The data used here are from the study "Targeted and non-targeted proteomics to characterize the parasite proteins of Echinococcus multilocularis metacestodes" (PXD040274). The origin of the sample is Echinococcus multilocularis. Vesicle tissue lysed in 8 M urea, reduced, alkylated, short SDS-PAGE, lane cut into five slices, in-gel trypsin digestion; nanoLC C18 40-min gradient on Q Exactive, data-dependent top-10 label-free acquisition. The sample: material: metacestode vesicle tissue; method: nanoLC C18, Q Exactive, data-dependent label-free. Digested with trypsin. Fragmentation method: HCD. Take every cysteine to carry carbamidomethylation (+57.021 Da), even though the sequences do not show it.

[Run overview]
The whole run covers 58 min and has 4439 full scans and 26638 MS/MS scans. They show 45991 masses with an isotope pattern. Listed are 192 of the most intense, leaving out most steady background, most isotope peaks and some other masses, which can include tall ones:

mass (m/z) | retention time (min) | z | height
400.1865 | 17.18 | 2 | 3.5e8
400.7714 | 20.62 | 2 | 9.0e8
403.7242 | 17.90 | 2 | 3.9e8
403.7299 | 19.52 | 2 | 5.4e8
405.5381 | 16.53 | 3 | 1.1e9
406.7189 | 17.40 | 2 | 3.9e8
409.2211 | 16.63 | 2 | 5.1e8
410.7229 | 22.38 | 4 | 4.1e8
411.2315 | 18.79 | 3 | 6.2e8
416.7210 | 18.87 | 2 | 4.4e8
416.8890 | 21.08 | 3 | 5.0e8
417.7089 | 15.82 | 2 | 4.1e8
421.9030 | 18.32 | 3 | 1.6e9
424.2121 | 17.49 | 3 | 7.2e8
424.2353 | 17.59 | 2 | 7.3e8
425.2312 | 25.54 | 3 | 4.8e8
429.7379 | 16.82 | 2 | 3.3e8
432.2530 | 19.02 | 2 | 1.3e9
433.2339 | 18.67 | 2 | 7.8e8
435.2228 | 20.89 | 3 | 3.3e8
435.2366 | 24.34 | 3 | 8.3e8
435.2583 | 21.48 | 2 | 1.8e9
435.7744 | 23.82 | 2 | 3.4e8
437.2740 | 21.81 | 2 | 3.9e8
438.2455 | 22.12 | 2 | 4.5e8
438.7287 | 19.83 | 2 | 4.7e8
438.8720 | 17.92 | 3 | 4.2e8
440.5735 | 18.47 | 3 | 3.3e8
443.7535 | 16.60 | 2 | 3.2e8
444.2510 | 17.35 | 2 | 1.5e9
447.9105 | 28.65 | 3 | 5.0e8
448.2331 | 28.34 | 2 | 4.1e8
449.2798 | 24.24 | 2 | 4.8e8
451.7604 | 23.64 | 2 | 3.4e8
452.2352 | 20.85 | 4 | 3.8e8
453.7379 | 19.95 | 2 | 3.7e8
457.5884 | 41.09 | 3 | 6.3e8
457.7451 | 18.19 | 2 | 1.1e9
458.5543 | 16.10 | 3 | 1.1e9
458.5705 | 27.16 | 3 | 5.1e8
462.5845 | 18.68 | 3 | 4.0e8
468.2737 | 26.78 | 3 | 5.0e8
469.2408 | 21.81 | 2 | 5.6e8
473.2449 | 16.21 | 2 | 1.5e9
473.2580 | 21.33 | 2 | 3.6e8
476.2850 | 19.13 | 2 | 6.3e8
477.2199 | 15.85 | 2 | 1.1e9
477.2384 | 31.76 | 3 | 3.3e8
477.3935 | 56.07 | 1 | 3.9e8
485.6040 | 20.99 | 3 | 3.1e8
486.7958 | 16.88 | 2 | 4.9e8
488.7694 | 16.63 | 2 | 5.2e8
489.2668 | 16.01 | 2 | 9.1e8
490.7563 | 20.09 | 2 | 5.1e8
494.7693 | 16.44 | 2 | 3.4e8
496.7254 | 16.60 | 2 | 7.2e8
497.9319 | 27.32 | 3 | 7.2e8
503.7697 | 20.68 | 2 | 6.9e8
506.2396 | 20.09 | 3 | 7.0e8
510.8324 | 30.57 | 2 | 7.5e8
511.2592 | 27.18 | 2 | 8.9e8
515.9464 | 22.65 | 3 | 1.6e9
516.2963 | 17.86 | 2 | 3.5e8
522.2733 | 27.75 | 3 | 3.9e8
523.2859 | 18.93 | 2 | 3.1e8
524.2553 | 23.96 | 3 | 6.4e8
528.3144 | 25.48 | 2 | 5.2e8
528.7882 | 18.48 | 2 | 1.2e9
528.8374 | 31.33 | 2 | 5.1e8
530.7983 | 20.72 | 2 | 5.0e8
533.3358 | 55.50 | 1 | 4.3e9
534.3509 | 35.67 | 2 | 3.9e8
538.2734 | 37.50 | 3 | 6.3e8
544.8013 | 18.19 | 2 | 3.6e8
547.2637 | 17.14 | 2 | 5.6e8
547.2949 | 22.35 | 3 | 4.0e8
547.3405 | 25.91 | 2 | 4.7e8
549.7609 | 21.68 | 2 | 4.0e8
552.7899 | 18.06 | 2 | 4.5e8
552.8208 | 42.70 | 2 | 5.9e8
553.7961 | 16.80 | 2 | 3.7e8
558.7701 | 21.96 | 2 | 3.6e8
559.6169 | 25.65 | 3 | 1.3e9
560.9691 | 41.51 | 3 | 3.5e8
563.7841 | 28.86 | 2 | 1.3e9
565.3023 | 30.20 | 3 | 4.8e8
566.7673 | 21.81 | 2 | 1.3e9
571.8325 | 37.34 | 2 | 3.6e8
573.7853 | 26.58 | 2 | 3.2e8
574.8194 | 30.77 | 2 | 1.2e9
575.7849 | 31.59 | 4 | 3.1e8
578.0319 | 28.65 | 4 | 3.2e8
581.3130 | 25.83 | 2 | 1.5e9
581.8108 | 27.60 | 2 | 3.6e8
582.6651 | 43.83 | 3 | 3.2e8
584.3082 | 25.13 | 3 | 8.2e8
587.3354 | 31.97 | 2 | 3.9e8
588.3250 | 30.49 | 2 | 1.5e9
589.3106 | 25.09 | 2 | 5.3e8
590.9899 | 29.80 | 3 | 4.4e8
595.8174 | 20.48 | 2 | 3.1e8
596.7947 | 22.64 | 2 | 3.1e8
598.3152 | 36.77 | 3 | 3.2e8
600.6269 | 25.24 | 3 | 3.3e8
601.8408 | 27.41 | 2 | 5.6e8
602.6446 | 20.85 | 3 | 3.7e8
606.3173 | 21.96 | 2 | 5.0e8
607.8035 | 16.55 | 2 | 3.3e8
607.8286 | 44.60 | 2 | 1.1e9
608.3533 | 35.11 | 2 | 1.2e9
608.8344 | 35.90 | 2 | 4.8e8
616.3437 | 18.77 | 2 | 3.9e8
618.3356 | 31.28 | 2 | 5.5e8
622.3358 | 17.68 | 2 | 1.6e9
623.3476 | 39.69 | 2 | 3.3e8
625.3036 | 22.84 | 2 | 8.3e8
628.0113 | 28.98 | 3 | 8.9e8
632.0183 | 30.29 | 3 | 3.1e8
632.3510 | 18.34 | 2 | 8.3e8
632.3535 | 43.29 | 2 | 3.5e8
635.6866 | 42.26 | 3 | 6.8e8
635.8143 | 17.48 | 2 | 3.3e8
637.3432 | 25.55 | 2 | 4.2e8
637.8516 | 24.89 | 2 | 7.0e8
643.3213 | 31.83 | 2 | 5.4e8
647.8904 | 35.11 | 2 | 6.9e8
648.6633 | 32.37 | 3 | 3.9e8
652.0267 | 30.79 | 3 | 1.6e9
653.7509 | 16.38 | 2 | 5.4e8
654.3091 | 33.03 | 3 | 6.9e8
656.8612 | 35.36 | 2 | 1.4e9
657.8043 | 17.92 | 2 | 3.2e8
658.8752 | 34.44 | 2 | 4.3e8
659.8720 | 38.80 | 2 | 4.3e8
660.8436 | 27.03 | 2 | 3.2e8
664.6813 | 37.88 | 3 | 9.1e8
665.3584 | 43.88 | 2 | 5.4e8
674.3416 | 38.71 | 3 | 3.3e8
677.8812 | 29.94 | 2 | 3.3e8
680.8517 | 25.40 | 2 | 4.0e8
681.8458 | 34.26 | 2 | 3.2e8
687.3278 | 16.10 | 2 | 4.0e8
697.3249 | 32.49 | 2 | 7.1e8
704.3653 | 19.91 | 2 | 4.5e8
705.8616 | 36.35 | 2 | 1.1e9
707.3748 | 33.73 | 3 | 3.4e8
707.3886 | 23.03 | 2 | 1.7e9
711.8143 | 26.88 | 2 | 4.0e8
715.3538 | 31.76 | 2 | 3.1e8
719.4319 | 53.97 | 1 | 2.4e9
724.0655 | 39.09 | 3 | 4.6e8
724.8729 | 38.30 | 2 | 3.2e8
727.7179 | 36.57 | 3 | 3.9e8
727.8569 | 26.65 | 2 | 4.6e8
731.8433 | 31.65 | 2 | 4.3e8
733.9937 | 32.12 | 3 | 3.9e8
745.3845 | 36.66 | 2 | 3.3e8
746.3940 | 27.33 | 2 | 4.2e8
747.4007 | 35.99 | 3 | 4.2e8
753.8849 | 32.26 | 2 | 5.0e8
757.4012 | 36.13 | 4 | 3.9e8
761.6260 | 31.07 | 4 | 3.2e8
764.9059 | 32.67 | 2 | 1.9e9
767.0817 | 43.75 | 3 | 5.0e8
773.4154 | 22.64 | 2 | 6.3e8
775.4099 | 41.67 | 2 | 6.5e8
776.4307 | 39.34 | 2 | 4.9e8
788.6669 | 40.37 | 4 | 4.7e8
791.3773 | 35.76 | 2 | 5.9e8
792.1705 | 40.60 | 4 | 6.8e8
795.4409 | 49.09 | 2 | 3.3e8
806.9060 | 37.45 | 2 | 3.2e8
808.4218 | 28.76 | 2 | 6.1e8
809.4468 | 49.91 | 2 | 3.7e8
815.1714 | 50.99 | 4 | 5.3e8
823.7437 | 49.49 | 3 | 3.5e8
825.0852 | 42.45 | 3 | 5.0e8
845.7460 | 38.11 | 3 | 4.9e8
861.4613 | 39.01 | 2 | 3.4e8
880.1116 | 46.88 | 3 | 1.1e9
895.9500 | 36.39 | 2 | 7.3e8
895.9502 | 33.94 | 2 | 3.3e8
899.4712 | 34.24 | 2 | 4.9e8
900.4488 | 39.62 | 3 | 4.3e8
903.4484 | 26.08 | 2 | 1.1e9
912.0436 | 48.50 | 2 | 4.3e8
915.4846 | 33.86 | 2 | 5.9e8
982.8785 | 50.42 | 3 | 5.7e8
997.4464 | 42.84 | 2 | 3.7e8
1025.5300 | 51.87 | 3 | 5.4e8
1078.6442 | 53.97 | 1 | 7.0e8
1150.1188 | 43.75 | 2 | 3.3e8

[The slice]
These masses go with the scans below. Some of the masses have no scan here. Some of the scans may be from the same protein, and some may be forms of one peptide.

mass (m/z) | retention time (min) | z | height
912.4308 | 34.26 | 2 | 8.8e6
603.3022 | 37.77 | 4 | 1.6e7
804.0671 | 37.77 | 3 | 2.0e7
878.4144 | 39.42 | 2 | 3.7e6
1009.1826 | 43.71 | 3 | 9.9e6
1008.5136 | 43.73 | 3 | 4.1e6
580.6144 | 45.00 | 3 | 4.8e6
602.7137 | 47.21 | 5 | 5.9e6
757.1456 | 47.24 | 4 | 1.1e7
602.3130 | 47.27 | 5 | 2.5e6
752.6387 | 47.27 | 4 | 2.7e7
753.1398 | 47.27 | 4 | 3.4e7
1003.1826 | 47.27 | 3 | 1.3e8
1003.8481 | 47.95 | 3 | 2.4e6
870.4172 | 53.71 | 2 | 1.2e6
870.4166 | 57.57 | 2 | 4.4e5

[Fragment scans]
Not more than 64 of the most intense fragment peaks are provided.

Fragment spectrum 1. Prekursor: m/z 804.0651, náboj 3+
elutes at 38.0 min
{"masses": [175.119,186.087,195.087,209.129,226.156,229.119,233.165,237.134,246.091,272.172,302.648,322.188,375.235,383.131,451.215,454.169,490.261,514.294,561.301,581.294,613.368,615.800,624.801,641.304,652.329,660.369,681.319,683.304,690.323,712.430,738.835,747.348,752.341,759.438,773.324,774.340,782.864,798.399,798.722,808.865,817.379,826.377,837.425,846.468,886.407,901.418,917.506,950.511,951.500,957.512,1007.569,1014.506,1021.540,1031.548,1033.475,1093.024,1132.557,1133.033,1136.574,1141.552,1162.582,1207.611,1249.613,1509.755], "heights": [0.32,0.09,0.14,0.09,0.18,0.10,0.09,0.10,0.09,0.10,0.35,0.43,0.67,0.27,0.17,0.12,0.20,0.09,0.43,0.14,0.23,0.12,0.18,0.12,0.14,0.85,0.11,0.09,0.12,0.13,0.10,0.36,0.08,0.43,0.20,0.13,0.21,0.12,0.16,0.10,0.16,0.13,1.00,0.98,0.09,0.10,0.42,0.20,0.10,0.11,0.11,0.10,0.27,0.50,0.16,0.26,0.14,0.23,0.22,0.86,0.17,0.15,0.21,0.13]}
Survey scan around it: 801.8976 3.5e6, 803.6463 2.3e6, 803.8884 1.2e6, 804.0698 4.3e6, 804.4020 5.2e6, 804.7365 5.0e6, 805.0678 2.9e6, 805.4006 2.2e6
Top candidate: KPGMTRDDLFSMNASVVADLSR
Conf.: confident
Source protein: Malate dehydrogenase (EmuJ_001185000, A0A068Y0L2)
Annotation: y1 +R at 175.119; y3 +LS at 375.235; y4 +D at 490.261; y5 +A at 561.301; y6 +V at 660.369; y7 +V at 759.438; y8 +S at 846.468; y9 +A at 917.506; y10 +N at 1031.548; y11 +M at 1162.582; y12 +S at 1249.613; y14 +LF at 1509.755; y20^2 at 1093.024; y21^2 +P at 1141.552; b2 +KP at 226.156; b8 at 901.418; b8^2 at 451.215; b9 +L at 1014.506; b10^2 +F at 581.294; b11^2 +S at 624.801; b12^2 +M at 690.323; b13^2 +N at 747.348; b14^2 +A at 782.864; b15^2 +S at 826.377; y21-18^2 at 1132.557; y21-17^2 at 1133.033; b2-17 at 209.129; b11-18^2 at 615.800; b12-18^2 at 681.319; b13-17^2 at 738.835; b15-18^2 at 817.379; precursor-17^3 at 798.399; internal-NA at 186.087; internal-DL at 229.119; internal-MN at 246.091

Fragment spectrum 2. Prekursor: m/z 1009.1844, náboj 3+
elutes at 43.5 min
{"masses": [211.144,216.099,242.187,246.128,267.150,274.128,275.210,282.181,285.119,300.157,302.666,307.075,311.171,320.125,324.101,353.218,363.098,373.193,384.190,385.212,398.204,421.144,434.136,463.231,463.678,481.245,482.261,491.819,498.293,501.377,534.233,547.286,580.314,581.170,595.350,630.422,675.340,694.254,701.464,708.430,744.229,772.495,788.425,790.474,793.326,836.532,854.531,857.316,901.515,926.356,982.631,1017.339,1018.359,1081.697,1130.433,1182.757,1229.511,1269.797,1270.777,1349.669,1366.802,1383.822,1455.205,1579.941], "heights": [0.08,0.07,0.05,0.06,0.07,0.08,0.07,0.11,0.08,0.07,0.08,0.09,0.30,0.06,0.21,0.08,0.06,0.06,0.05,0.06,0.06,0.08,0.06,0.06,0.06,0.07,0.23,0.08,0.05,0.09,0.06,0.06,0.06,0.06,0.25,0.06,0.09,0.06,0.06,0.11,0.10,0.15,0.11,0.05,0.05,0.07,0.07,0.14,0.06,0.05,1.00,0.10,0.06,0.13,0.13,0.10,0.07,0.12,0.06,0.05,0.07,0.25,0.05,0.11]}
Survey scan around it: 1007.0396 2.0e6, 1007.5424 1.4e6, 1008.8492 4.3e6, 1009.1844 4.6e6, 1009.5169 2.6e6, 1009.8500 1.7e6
Top candidate: YCSDAM[Oxidation]ICIVTNPVNSTVPIAAEILKK picked at isotope +2
Conf.: confident
Source protein: Malate dehydrogenase (EmuJ_001185000, A0A068Y0L2)
Annotation: y2 +KK at 275.210; y4 +IL at 501.377; y5 +E at 630.422; y6 +A at 701.464; y7 +A at 772.495; y9 +PI at 982.631; y9^2 at 491.819; y10 +V at 1081.697; y11 +T at 1182.757; y12 +S at 1269.797; y13 +N at 1383.822; y15 +PV at 1579.941; y15^2 at 790.474; b2 +YC at 324.101; b6 at 744.229; b7 +I at 857.316; b8 +C at 1017.339; b9 +I at 1130.433; b10 +V at 1229.511; y13-17 at 1366.802; internal-PI at 211.144; internal-TN at 216.099; internal-LK at 242.187; internal-PIA at 282.181; internal-NPV at 311.171; internal-PIAA at 353.218; internal-CSD at 363.098; internal-CIV at 373.193; internal-PVNS at 398.204; internal-CSDA at 434.136; internal-PIAAE at 482.261; internal-PIAAEI at 595.350

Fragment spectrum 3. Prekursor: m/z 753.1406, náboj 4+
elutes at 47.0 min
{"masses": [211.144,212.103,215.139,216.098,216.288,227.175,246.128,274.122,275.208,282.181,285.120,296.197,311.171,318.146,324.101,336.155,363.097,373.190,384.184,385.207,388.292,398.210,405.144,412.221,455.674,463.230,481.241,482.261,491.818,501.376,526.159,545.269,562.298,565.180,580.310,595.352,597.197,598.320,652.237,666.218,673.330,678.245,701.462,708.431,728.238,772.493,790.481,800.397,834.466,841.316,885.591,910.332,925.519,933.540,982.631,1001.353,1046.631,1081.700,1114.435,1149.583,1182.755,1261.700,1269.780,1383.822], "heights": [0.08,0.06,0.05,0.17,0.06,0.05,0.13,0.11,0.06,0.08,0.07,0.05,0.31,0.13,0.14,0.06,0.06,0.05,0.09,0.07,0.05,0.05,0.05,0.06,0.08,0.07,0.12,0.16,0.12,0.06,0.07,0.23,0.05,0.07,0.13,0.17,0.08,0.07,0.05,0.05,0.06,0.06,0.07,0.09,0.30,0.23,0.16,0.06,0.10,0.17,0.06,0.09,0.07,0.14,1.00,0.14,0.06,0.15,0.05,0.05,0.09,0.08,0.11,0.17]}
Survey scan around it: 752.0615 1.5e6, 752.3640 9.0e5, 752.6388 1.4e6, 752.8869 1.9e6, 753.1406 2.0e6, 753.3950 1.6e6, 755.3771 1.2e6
Top candidate: YCSDAMICIVTNPVNSTVPIAAEILKK picked at isotope +2
Conf.: confident
Source protein: Malate dehydrogenase (EmuJ_001185000, A0A068Y0L2)
Annotation: y2 +KK at 275.208; y3 +L at 388.292; y4 +I at 501.376; y6 +AE at 701.462; y7 +A at 772.493; y9 +PI at 982.631; y9^2 at 491.818; y10 +V at 1081.700; y11 +T at 1182.755; y12 +S at 1269.780; y13 +N at 1383.822; y15^2 +PV at 790.481; b2 +YC at 324.101; b4 +SD at 526.159; b5 +A at 597.197; b6 +M at 728.238; b7 +I at 841.316; b8 +C at 1001.353; b9 +I at 1114.435; internal-PI at 211.144; internal-NP at 212.103; internal-TN at 216.098; internal-IL at 227.175; internal-IC-28 at 246.128; internal-IC at 274.122; internal-PIA at 282.181; internal-NPV at 311.171; internal-CSD at 363.097; internal-CIV at 373.190; internal-STVP at 385.207; internal-SDAM at 405.144; internal-VTNP at 412.221; internal-PIAAE at 482.261; internal-PVNSTV at 598.320

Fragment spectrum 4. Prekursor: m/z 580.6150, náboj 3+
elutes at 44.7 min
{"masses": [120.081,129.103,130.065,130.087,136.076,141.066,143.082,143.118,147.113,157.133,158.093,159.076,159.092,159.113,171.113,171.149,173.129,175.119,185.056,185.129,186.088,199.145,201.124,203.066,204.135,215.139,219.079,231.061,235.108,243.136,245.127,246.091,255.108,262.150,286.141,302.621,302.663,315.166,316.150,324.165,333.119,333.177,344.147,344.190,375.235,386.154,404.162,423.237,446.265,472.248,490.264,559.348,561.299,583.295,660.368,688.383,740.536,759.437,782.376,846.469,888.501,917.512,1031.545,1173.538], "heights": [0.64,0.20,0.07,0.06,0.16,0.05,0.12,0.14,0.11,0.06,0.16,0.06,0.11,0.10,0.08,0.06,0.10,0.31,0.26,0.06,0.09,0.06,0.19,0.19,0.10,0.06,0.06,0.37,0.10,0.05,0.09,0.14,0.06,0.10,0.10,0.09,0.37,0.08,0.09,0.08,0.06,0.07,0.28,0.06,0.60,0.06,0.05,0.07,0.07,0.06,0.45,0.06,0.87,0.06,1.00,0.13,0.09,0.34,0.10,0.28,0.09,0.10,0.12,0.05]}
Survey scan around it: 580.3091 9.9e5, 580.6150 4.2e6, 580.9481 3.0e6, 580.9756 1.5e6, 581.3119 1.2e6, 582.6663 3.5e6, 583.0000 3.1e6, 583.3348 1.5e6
Against scan 1, the neutral mass is about 670.35 Da lighter. Shared peaks include scan 1's y3, y4, y5, y6, y7, y8, y9 and y10. Shifted by that mass: scan 1's b8 to 231.061 (b2 here), b9 to 344.147 (b3 here).
Top candidate: DDLFSMNASVVADLSR
Conf.: confident
Source protein: Malate dehydrogenase (EmuJ_001185000, A0A068Y0L2)
Annotation: y1 +R at 175.119; y2 +S at 262.150; y3 +L at 375.235; y4 +D at 490.264; y5 +A at 561.299; y6 +V at 660.368; y7 +V at 759.437; y8 +S at 846.469; y9 +A at 917.512; y10 +N at 1031.545; b2 +DD at 231.061; b3 +L at 344.147; y1-17 at 158.093; y2-17 at 245.127; y4-18 at 472.248; a2 at 203.066; a3 at 316.150; internal-AS-18 at 141.066; internal-VA-28 at 143.118; internal-AS at 159.076; internal-VA at 171.113; internal-VV-28 at 171.149; internal-LS-28 at 173.129; internal-NA at 186.088; internal-VV at 199.145; internal-LS at 201.124; internal-SM at 219.079; internal-FS at 235.108; internal-MN at 246.091; internal-VAD at 286.141; internal-SMNA at 404.162; imm F at 120.081

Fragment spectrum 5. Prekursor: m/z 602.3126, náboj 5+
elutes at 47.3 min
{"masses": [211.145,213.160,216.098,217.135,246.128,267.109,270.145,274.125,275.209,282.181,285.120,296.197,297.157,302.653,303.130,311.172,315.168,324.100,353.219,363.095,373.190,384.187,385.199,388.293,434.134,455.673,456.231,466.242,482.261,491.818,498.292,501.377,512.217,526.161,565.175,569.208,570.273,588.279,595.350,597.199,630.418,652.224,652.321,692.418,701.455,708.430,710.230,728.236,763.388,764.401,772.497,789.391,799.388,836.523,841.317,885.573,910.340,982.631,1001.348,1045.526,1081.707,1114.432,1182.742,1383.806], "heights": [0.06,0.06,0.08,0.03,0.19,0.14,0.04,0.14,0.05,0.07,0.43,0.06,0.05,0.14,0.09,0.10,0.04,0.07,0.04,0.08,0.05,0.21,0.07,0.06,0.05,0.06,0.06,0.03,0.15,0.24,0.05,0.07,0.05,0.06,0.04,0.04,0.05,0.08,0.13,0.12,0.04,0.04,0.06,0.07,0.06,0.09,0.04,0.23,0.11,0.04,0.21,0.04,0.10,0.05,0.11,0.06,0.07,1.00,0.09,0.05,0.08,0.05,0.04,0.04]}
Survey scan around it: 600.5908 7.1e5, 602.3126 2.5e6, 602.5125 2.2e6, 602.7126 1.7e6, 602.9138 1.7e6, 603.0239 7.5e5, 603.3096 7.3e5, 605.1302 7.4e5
Top candidate: YCSDAMICIVTNPVNSTVPIAAEILKK
Conf.: confident
Source protein: Malate dehydrogenase (EmuJ_001185000, A0A068Y0L2)
Annotation: y2 +KK at 275.209; y3 +L at 388.293; y4 +I at 501.377; y5 +E at 630.418; y6 +A at 701.455; y7 +A at 772.497; y8 +I at 885.573; y9 +P at 982.631; y9^2 at 491.818; y10 +V at 1081.707; y11 +T at 1182.742; y13 +NS at 1383.806; y13^2 at 692.418; b2 +YC at 324.100; b4 +SD at 526.161; b5 +A at 597.199; b6 +M at 728.236; b7 +I at 841.317; b8 +C at 1001.348; b9 +I at 1114.432; b6-18 at 710.230; internal-PI at 211.145; internal-IV at 213.160; internal-TN at 216.098; internal-PIA at 282.181; internal-NST-18 at 285.120; internal-VTN-18 at 297.157; internal-NST at 303.130; internal-NPV at 311.172; internal-VTN at 315.168; internal-PIAA at 353.219; internal-CSD at 363.095; internal-CIV at 373.190; internal-CSDA at 434.134; internal-PIAAE at 482.261

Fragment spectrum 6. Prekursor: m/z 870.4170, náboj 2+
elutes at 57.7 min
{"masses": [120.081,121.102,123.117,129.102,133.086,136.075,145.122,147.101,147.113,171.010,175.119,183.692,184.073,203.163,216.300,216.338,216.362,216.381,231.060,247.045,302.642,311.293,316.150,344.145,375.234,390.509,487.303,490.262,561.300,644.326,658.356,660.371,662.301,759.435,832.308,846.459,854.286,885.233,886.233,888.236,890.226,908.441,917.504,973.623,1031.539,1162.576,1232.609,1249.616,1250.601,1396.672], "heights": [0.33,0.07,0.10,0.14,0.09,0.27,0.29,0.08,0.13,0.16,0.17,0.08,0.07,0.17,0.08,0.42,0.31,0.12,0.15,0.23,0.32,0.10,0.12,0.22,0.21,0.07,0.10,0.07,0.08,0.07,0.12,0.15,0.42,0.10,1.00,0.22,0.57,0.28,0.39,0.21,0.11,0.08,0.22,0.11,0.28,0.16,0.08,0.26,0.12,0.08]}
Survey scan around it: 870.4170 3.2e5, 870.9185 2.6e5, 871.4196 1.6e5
The same neutral mass as scan 4, at another charge, but 13 min later. Shared peaks include scan 4's y3, y4, y5, y6, y7, y8, y9 and y10.
Top candidate: DDLFSMNASVVADLSR
Conf.: confident
Source protein: Malate dehydrogenase (EmuJ_001185000, A0A068Y0L2)
Annotation: y1 +R at 175.119; y3 +LS at 375.234; y4 +D at 490.262; y5 +A at 561.300; y6 +V at 660.371; y7 +V at 759.435; y8 +S at 846.459; y9 +A at 917.504; y10 +N at 1031.539; y11 +M at 1162.576; y12 +S at 1249.616; y13 +F at 1396.672; b2 +DD at 231.060; b3 +L at 344.145; y12-17 at 1232.609; a3 at 316.150; imm F at 120.081

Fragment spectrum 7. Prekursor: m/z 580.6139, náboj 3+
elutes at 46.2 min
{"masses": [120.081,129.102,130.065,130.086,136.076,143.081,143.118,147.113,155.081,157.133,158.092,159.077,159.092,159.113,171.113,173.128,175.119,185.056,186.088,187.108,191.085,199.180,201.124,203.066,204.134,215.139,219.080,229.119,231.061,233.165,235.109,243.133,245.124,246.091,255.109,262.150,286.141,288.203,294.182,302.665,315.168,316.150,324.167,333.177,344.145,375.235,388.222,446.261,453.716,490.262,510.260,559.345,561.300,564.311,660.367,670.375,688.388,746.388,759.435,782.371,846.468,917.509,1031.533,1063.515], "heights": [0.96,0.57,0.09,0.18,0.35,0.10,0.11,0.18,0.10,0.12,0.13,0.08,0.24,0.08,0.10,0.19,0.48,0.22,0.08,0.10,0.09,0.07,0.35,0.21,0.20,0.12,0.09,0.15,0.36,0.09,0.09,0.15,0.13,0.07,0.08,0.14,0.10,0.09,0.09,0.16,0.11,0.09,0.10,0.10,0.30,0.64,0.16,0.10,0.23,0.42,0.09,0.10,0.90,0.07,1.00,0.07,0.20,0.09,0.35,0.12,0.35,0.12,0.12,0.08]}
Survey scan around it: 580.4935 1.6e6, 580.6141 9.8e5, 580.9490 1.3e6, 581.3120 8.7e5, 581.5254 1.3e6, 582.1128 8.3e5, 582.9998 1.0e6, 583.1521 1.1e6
The same neutral mass as scan 6, in a different charge state, but 11 min earlier. The peaks in common include scan 6's y1, y3, y4, y5, y6, y7, y8 and y9.
Top candidate: DDLFSMNASVVADLSR
Conf.: confident
Source protein: Malate dehydrogenase (EmuJ_001185000, A0A068Y0L2)
Annotation: y1 +R at 175.119; y2 +S at 262.150; y3 +L at 375.235; y4 +D at 490.262; y5 +A at 561.300; y6 +V at 660.367; y7 +V at 759.435; y8 +S at 846.468; y9 +A at 917.509; b2 +DD at 231.061; b3 +L at 344.145; y1-17 at 158.092; y2-17 at 245.124; y14-18^2 at 746.388; a2 at 203.066; a3 at 316.150; internal-VA-28 at 143.118; internal-AS at 159.077; internal-SV-28 at 159.113; internal-VA at 171.113; internal-LS-28 at 173.128; internal-NA at 186.088; internal-SV at 187.108; internal-SM-28 at 191.085; internal-LS at 201.124; internal-SM at 219.080; internal-DL at 229.119; internal-FS at 235.109; internal-MN at 246.091; internal-VAD at 286.141; imm F at 120.081

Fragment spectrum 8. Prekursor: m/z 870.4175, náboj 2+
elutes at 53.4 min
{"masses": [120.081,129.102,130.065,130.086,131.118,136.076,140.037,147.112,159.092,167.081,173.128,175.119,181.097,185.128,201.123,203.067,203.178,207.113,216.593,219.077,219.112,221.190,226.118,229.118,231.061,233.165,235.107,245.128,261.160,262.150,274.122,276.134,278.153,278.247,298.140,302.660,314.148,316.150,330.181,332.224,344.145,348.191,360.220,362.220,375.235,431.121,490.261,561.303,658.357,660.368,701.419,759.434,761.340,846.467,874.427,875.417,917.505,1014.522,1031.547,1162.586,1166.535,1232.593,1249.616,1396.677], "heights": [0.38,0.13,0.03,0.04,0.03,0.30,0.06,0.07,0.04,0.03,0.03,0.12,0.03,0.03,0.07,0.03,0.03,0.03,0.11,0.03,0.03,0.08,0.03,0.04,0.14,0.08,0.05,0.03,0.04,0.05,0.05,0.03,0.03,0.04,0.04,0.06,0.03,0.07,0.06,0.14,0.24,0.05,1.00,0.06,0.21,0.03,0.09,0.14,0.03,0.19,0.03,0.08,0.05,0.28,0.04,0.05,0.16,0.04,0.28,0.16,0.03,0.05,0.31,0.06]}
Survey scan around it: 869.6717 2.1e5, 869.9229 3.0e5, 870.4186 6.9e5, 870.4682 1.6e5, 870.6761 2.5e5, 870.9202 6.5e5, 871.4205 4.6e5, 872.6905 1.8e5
Same neutral mass as scan 7, at another charge, but 7 min later. The peaks in common include that scan's y2, y3, y4, y5, y6, y7, y8 and y9.
Top candidate: DDLFSMNASVVADLSR
Conf.: confident
Source protein: Malate dehydrogenase (EmuJ_001185000, A0A068Y0L2)
Annotation: y1 +R at 175.119; y2 +S at 262.150; y3 +L at 375.235; y4 +D at 490.261; y5 +A at 561.303; y6 +V at 660.368; y7 +V at 759.434; y8 +S at 846.467; y9 +A at 917.505; y10 +N at 1031.547; y11 +M at 1162.586; y12 +S at 1249.616; y13 +F at 1396.677; b2 +DD at 231.061; b3 +L at 344.145; y2-17 at 245.128; y10-17 at 1014.522; y12-17 at 1232.593; a2 at 203.067; a3 at 316.150; internal-LS-28 at 173.128; internal-LS at 201.123; internal-FS-28 at 207.113; internal-SM at 219.077; internal-DL at 229.118; internal-LF-28 at 233.165; internal-FS at 235.107; internal-LF at 261.160; internal-LFS-18 at 330.181; internal-LFS at 348.191; imm F at 120.081

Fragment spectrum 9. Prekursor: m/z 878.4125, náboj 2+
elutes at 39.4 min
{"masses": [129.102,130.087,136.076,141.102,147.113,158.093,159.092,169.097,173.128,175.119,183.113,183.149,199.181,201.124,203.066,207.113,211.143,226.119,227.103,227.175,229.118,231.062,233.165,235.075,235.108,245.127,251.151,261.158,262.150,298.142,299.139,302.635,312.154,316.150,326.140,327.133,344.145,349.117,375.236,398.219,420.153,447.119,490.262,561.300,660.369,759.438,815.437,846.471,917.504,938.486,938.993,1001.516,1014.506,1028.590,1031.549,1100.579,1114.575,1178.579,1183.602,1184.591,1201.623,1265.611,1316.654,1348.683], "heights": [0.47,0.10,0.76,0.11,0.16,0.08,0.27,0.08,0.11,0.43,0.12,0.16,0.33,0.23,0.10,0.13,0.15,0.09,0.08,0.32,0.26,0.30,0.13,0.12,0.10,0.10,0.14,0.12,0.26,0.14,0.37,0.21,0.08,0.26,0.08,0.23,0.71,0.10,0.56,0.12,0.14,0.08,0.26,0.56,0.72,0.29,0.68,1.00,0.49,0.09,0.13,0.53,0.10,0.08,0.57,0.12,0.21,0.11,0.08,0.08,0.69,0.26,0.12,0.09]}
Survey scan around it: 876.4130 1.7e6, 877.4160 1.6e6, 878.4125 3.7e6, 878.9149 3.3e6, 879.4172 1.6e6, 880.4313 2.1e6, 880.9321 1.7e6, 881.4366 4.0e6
Compared with scan 4, the neutral mass is about 15.99 Da heavier. Recurring here: scan 4's y3, y4, y5, y6, y7, y8, y9 and y10.
Top candidate: DDLFSM[Oxidation]NASVVADLSR
Conf.: confident
Source protein: Malate dehydrogenase (EmuJ_001185000, A0A068Y0L2)
Annotation: y1 +R at 175.119; y2 +S at 262.150; y3 +L at 375.236; y4 +D at 490.262; y5 +A at 561.300; y6 +V at 660.369; y7 +V at 759.438; y8 +S at 846.471; y9 +A at 917.504; y10 +N at 1031.549; y11 +M[Oxidation] at 1178.579; y12 +S at 1265.611; b2 +DD at 231.062; b3 +L at 344.145; y1-17 at 158.093; y2-17 at 245.127; y12-64 at 1201.623; y13-64 at 1348.683; a2 at 203.066; a3 at 316.150; internal-LS-28 at 173.128; internal-LS-18 at 183.113; internal-LS at 201.124; internal-FS-28 at 207.113; internal-DL at 229.118; internal-LF-28 at 233.165; internal-SM[Oxidation] at 235.075; internal-FS at 235.108; internal-LF at 261.158; internal-SM[Oxidation]N at 349.117; internal-SM[Oxidation]NA at 420.153
Probable co-eluting peptide: YYLDTVWPSINTQR (2+, m/z 878.44): b2 at 327.133; y7 at 815.437; y8 at 1001.516; y9 at 1100.579; y11 at 1316.654

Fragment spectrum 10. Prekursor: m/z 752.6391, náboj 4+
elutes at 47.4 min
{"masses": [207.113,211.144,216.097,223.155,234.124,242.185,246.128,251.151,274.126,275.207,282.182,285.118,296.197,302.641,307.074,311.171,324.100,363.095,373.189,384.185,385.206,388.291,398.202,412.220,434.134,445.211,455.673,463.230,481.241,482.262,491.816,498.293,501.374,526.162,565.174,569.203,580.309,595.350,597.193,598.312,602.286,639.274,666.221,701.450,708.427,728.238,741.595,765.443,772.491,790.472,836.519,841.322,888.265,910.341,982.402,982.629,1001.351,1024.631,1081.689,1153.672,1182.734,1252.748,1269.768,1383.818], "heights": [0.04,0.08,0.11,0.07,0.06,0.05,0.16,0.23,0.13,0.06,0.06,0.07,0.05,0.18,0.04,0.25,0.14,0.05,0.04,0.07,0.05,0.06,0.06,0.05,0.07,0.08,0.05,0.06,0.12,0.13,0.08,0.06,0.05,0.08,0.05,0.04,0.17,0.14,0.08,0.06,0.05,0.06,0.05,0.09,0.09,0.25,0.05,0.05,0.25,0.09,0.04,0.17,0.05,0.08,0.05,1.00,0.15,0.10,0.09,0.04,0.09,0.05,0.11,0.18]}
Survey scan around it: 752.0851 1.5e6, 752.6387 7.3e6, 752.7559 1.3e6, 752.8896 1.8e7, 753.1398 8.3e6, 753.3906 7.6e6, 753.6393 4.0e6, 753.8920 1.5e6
The same neutral mass as scan 5, in a different charge state and at about the same time. Recurring here: scan 5's y4, y6, y7, y9, y9^2, y10, y11 and y13.
Top candidate: YCSDAMICIVTNPVNSTVPIAAEILKK
Conf.: confident
Source protein: Malate dehydrogenase (EmuJ_001185000, A0A068Y0L2)
Annotation: y2 +KK at 275.207; y3 +L at 388.291; y4 +I at 501.374; y6 +AE at 701.450; y7 +A at 772.491; y9 +PI at 982.629; y9^2 at 491.816; y10 +V at 1081.689; y11 +T at 1182.734; y12 +S at 1269.768; y13 +N at 1383.818; y15^2 +PV at 790.472; b2 +YC at 324.100; b4 +SD at 526.162; b5 +A at 597.193; b6 +M at 728.238; b7 +I at 841.322; b8 +C at 1001.351; y12-17 at 1252.748; a5 at 569.203; internal-PI at 211.144; internal-TN at 216.097; internal-LK at 242.185; internal-PIA at 282.182; internal-NPV at 311.171; internal-CSD at 363.095; internal-CIV at 373.189; internal-STVP at 385.206; internal-PVNS at 398.202; internal-VTNP at 412.220; internal-CSDA at 434.134; internal-PIAAE at 482.262

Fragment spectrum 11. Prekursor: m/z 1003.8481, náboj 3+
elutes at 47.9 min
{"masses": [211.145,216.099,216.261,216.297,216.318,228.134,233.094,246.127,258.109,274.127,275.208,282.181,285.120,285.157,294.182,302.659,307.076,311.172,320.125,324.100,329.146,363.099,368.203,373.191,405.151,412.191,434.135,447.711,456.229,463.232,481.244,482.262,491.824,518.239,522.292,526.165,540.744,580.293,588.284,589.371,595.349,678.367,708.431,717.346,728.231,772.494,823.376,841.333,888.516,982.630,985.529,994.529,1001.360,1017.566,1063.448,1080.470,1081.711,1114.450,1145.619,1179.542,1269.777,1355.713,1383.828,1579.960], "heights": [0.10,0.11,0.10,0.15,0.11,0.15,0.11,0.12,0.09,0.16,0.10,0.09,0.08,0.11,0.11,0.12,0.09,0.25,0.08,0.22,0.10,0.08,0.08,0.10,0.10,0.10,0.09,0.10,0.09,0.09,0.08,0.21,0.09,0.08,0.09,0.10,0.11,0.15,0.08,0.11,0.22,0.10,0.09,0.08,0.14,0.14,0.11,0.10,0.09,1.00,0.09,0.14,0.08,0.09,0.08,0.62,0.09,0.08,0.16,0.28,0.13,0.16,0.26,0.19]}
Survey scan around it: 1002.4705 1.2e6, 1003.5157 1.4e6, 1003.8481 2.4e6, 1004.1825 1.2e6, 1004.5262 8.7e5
Top candidate: YCSDAMICIVTNPVNSTVPIAAEILKK picked at isotope +2
Conf.: fairly confident
Close rivals: YCSDAMICIVTN[Deamidated]PVNSTVPIAAEILKK picked at isotope +1 (doubtful)
Source protein: Malate dehydrogenase (EmuJ_001185000, A0A068Y0L2)
Annotation (best match): y2 +KK at 275.208; y7 at 772.494; y9 +PI at 982.630; y9^2 at 491.824; y10 +V at 1081.711; y12 +ST at 1269.777; y13 +N at 1383.828; y15 +PV at 1579.960; b2 +YC at 324.100; b4 +SD at 526.165; b6 +AM at 728.231; b7 +I at 841.333; b8 +C at 1001.360; b9 +I at 1114.450; internal-PIA at 282.181; internal-NPV at 311.172; internal-CSD at 363.099; internal-CIV at 373.191; internal-CSDA at 434.135; internal-PIAAE at 482.262; internal-PIAAEI at 595.349

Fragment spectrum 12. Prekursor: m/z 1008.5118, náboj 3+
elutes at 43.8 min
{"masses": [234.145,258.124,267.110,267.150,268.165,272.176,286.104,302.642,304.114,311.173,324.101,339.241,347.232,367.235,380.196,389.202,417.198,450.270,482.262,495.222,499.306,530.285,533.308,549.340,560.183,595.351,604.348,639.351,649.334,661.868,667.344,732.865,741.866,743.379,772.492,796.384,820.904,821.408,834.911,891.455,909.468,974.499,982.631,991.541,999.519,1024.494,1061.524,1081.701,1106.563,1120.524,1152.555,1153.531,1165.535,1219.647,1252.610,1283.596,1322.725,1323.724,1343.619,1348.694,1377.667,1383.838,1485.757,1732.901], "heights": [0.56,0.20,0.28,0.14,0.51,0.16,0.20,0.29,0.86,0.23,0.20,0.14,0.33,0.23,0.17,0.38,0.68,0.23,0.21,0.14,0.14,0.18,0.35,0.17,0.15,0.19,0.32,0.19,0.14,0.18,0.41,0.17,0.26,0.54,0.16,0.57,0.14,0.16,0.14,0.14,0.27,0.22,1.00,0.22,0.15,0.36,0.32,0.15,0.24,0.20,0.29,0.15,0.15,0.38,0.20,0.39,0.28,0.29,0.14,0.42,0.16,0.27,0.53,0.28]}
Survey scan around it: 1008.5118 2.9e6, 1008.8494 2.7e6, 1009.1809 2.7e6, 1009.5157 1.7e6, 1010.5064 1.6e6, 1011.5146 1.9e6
Relative to scan 10, this peptide measures about 15.99 Da heavier. Shared peaks include that scan's b2, y7, y9, y10 and y13.
Top candidate: YCSDAM[Oxidation]ICIVTNPVNSTVPIAAEILKK
Conf.: tentative
Source protein: Malate dehydrogenase (EmuJ_001185000, A0A068Y0L2), if the peptide is right
Annotation: y7 at 772.492; y9 +PI at 982.631; y10 +V at 1081.701; y13 +NST at 1383.838; b2 +YC at 324.101

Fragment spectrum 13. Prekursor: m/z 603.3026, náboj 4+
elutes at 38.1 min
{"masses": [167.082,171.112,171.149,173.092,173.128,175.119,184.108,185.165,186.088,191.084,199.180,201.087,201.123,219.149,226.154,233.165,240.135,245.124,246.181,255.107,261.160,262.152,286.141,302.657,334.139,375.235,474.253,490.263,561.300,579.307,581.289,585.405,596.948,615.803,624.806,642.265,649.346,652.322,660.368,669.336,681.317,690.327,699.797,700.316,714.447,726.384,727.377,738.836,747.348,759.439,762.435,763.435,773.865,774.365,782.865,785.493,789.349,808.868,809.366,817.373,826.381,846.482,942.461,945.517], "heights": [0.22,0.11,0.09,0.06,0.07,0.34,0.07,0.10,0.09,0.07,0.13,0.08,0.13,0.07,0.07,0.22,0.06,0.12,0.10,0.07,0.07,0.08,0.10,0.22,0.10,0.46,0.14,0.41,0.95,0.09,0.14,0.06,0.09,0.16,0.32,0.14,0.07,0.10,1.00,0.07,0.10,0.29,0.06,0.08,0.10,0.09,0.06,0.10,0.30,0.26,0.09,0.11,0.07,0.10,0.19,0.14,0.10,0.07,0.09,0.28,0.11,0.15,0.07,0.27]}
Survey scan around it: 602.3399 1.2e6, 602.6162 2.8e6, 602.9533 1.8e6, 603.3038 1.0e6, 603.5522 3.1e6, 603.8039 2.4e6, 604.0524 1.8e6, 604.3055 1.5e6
Same neutral mass as scan 1, at another charge and at about the same time. The peaks in common include that scan's b14^2, b15^2, y1, y3, y4, y5, y6 and y7.
Top candidate: KPGMTRDDLFSMNASVVADLSR
Conf.: confident
Source protein: Malate dehydrogenase (EmuJ_001185000, A0A068Y0L2)
Annotation: y1 +R at 175.119; y2 +S at 262.152; y3 +L at 375.235; y4 +D at 490.263; y5 +A at 561.300; y6 +V at 660.368; y7 +V at 759.439; b2 +KP at 226.154; b10^2 at 581.289; b11^2 +S at 624.806; b12^2 +M at 690.327; b13^2 +N at 747.348; b14^2 +A at 782.865; b15^2 +S at 826.381; y2-17 at 245.124; b11-18^2 at 615.803; b12-18^2 at 681.317; b13-17^2 at 738.836; b14-18^2 at 773.865; b15-18^2 at 817.373; internal-VA at 171.112; internal-LS-28 at 173.128; internal-NA at 186.088; internal-LS at 201.123; internal-LF-28 at 233.165; internal-LF at 261.160; internal-VAD at 286.141; b14-18^2+i at 774.365

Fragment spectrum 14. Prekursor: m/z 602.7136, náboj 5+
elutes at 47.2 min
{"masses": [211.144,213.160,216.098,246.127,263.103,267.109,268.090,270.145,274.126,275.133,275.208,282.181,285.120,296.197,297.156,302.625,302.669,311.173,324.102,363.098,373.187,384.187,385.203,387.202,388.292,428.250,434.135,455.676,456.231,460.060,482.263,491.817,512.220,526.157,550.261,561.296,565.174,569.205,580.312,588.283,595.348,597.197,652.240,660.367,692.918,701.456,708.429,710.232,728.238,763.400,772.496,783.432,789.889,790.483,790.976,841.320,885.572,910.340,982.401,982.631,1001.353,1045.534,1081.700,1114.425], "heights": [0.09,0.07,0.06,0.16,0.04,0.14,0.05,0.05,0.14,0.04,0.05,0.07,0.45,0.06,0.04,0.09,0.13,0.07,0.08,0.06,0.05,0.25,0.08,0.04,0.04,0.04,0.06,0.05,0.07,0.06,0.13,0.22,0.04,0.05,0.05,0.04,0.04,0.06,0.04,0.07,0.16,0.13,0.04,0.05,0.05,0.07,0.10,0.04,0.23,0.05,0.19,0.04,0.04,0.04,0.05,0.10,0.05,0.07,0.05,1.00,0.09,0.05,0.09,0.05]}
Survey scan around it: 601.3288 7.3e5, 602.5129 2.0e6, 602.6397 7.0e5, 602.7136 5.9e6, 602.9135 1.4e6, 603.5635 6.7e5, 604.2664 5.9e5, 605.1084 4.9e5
Top candidate: YCSDAMICIVTNPVNSTVPIAAEILKK picked at isotope +2
Conf.: fairly confident
Source protein: Malate dehydrogenase (EmuJ_001185000, A0A068Y0L2)
Annotation: y2 +KK at 275.208; y3 +L at 388.292; y6 +AEI at 701.456; y7 +A at 772.496; y8 +I at 885.572; y9 +P at 982.631; y9^2 at 491.817; y10 +V at 1081.700; y15^2 at 790.483; b2 +YC at 324.102; b4 +SD at 526.157; b5 +A at 597.197; b6 +M at 728.238; b7 +I at 841.320; b8 +C at 1001.353; b9 +I at 1114.425; b6-18 at 710.232; a5 at 569.205; internal-PI at 211.144; internal-IV at 213.160; internal-TN at 216.098; internal-PIA at 282.181; internal-NPV at 311.173; internal-CSD at 363.098; internal-IVTN at 428.250; internal-CSDA at 434.135; internal-PIAAE at 482.263; internal-PIAAEI at 595.348

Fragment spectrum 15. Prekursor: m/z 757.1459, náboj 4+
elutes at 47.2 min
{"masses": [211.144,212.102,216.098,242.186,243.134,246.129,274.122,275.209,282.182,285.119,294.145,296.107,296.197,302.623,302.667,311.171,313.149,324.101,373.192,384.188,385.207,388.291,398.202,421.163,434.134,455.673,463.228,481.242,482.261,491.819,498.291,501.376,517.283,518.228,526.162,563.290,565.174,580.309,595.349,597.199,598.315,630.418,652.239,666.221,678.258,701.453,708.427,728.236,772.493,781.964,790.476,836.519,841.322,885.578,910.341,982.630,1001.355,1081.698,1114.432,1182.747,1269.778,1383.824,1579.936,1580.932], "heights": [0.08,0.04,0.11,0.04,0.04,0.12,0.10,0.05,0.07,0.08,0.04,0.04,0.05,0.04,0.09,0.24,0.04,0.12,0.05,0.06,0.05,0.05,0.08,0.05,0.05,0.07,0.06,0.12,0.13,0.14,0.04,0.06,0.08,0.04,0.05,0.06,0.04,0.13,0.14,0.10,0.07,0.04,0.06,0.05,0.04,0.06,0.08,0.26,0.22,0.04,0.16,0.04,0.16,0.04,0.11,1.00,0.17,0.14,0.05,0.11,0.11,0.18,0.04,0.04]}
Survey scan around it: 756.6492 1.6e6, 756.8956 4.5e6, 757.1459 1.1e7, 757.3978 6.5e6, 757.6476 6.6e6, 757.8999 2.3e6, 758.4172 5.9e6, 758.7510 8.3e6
Top candidate: YCSDAM[Oxidation]ICIVTNPVNSTVPIAAEILKK picked at isotope +2
Conf.: leaning
Close rivals: YCSDAMICIVTNP[Oxidation]VNSTVPIAAEILKK picked at isotope +2 (doubtful)
Source protein: Malate dehydrogenase (EmuJ_001185000, A0A068Y0L2)
Annotation (best match): y2 +KK at 275.209; y3 +L at 388.291; y4 +I at 501.376; y5 +E at 630.418; y6 +A at 701.453; y7 +A at 772.493; y8 +I at 885.578; y9 +P at 982.630; y9^2 at 491.819; y10 +V at 1081.698; y11 +T at 1182.747; y12 +S at 1269.778; y13 +N at 1383.824; y15 +PV at 1579.936; y15^2 at 790.476; b2 +YC at 324.101; b4 +SD at 526.162; b5 +A at 597.199; y15-17^2 at 781.964; a2 at 296.107; internal-PI at 211.144; internal-NP at 212.102; internal-TN at 216.098; internal-LK at 242.186; internal-EI at 243.134; internal-IC-28 at 246.129; internal-IC at 274.122; internal-PIA at 282.182; internal-NPV at 311.171; internal-TNP at 313.149; internal-CIV at 373.192; internal-STVP at 385.207; internal-PVNS at 398.202; internal-CSDA at 434.134; internal-PIAAE at 482.261; internal-PIAAEI at 595.349; internal-PVNSTV at 598.315; y15+i at 1580.932

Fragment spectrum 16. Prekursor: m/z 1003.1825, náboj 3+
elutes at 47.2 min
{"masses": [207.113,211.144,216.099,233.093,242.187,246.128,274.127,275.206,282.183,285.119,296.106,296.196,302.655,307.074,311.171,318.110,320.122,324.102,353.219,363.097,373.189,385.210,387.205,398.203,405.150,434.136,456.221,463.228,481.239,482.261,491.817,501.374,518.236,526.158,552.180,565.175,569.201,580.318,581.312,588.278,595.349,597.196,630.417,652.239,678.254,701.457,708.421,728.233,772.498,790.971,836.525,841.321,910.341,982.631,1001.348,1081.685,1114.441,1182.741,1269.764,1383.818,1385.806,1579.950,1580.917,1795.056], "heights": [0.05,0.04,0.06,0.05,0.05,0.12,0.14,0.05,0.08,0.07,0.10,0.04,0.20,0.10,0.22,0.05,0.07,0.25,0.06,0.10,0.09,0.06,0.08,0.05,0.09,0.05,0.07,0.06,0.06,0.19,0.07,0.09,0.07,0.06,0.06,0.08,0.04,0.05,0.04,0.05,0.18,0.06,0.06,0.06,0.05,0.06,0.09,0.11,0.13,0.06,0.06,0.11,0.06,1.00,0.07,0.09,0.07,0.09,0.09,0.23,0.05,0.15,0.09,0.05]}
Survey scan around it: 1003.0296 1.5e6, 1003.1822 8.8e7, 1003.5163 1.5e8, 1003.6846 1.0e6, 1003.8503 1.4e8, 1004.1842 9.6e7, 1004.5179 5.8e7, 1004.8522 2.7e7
The same neutral mass as scan 5, in a different charge state and at about the same time. Recurring here: scan 5's y5, y6, y7, y9, y9^2, y10, y11 and y13.
Top candidate: YCSDAMICIVTNPVNSTVPIAAEILKK
Conf.: confident
Source protein: Malate dehydrogenase (EmuJ_001185000, A0A068Y0L2)
Annotation: y2 +KK at 275.206; y4 +IL at 501.374; y5 +E at 630.417; y6 +A at 701.457; y7 +A at 772.498; y9 +PI at 982.631; y9^2 at 491.817; y10 +V at 1081.685; y11 +T at 1182.741; y12 +S at 1269.764; y13 +N at 1383.818; y15 +PV at 1579.950; y17 +TN at 1795.056; b2 +YC at 324.102; b4 +SD at 526.158; b5 +A at 597.196; b6 +M at 728.233; b7 +I at 841.321; b8 +C at 1001.348; b9 +I at 1114.441; a2 at 296.106; a5 at 569.201; internal-PI at 211.144; internal-TN at 216.099; internal-LK at 242.187; internal-PIA at 282.183; internal-NPV at 311.171; internal-DAM at 318.110; internal-PIAA at 353.219; internal-CSD at 363.097; internal-CIV at 373.189; internal-STVP at 385.210; internal-ICI at 387.205; internal-PVNS at 398.203; internal-CSDA at 434.136; internal-PIAAE at 482.261

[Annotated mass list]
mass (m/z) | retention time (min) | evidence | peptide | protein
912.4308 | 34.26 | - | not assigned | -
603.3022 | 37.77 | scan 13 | KPGMTRDDLFSMNASVVADLSR | Malate dehydrogenase (A0A068Y0L2)
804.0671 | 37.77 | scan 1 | KPGMTRDDLFSMNASVVADLSR | Malate dehydrogenase (A0A068Y0L2)
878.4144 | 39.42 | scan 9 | DDLFSM[Oxidation]NASVVADLSR | Malate dehydrogenase (A0A068Y0L2)
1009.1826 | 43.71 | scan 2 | YCSDAM[Oxidation]ICIVTNPVNSTVPIAAEILKK picked at isotope +2 | Malate dehydrogenase (A0A068Y0L2)
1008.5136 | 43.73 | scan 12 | YCSDAM[Oxidation]ICIVTNPVNSTVPIAAEILKK (uncertain) | Malate dehydrogenase (A0A068Y0L2), if the peptide is right
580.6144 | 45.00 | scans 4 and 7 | DDLFSMNASVVADLSR | Malate dehydrogenase (A0A068Y0L2)
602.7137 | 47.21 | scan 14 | YCSDAMICIVTNPVNSTVPIAAEILKK picked at isotope +2 | Malate dehydrogenase (A0A068Y0L2)
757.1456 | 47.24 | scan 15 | YCSDAM[Oxidation]ICIVTNPVNSTVPIAAEILKK picked at isotope +2 (site uncertain) | Malate dehydrogenase (A0A068Y0L2)
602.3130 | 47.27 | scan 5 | YCSDAMICIVTNPVNSTVPIAAEILKK | Malate dehydrogenase (A0A068Y0L2)
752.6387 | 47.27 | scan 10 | YCSDAMICIVTNPVNSTVPIAAEILKK | Malate dehydrogenase (A0A068Y0L2)
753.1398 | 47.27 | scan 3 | YCSDAMICIVTNPVNSTVPIAAEILKK picked at isotope +2 | Malate dehydrogenase (A0A068Y0L2)
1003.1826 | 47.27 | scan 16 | YCSDAMICIVTNPVNSTVPIAAEILKK | Malate dehydrogenase (A0A068Y0L2)
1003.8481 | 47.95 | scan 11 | YCSDAMICIVTNPVNSTVPIAAEILKK picked at isotope +2 | Malate dehydrogenase (A0A068Y0L2)
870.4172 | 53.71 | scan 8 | DDLFSMNASVVADLSR | Malate dehydrogenase (A0A068Y0L2)
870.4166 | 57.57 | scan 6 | DDLFSMNASVVADLSR | Malate dehydrogenase (A0A068Y0L2)

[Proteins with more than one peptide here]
- Scans 1, 2, 3, 4, 5, 6, 7, 8, 9, 10, 11, 13, 14, 15 and 16: 3 peptides of Malate dehydrogenase (EmuJ_001185000, A0A068Y0L2). These scans cover residues 106-127 and 132-158 of its 338 residues. Scan 12 may belong here too.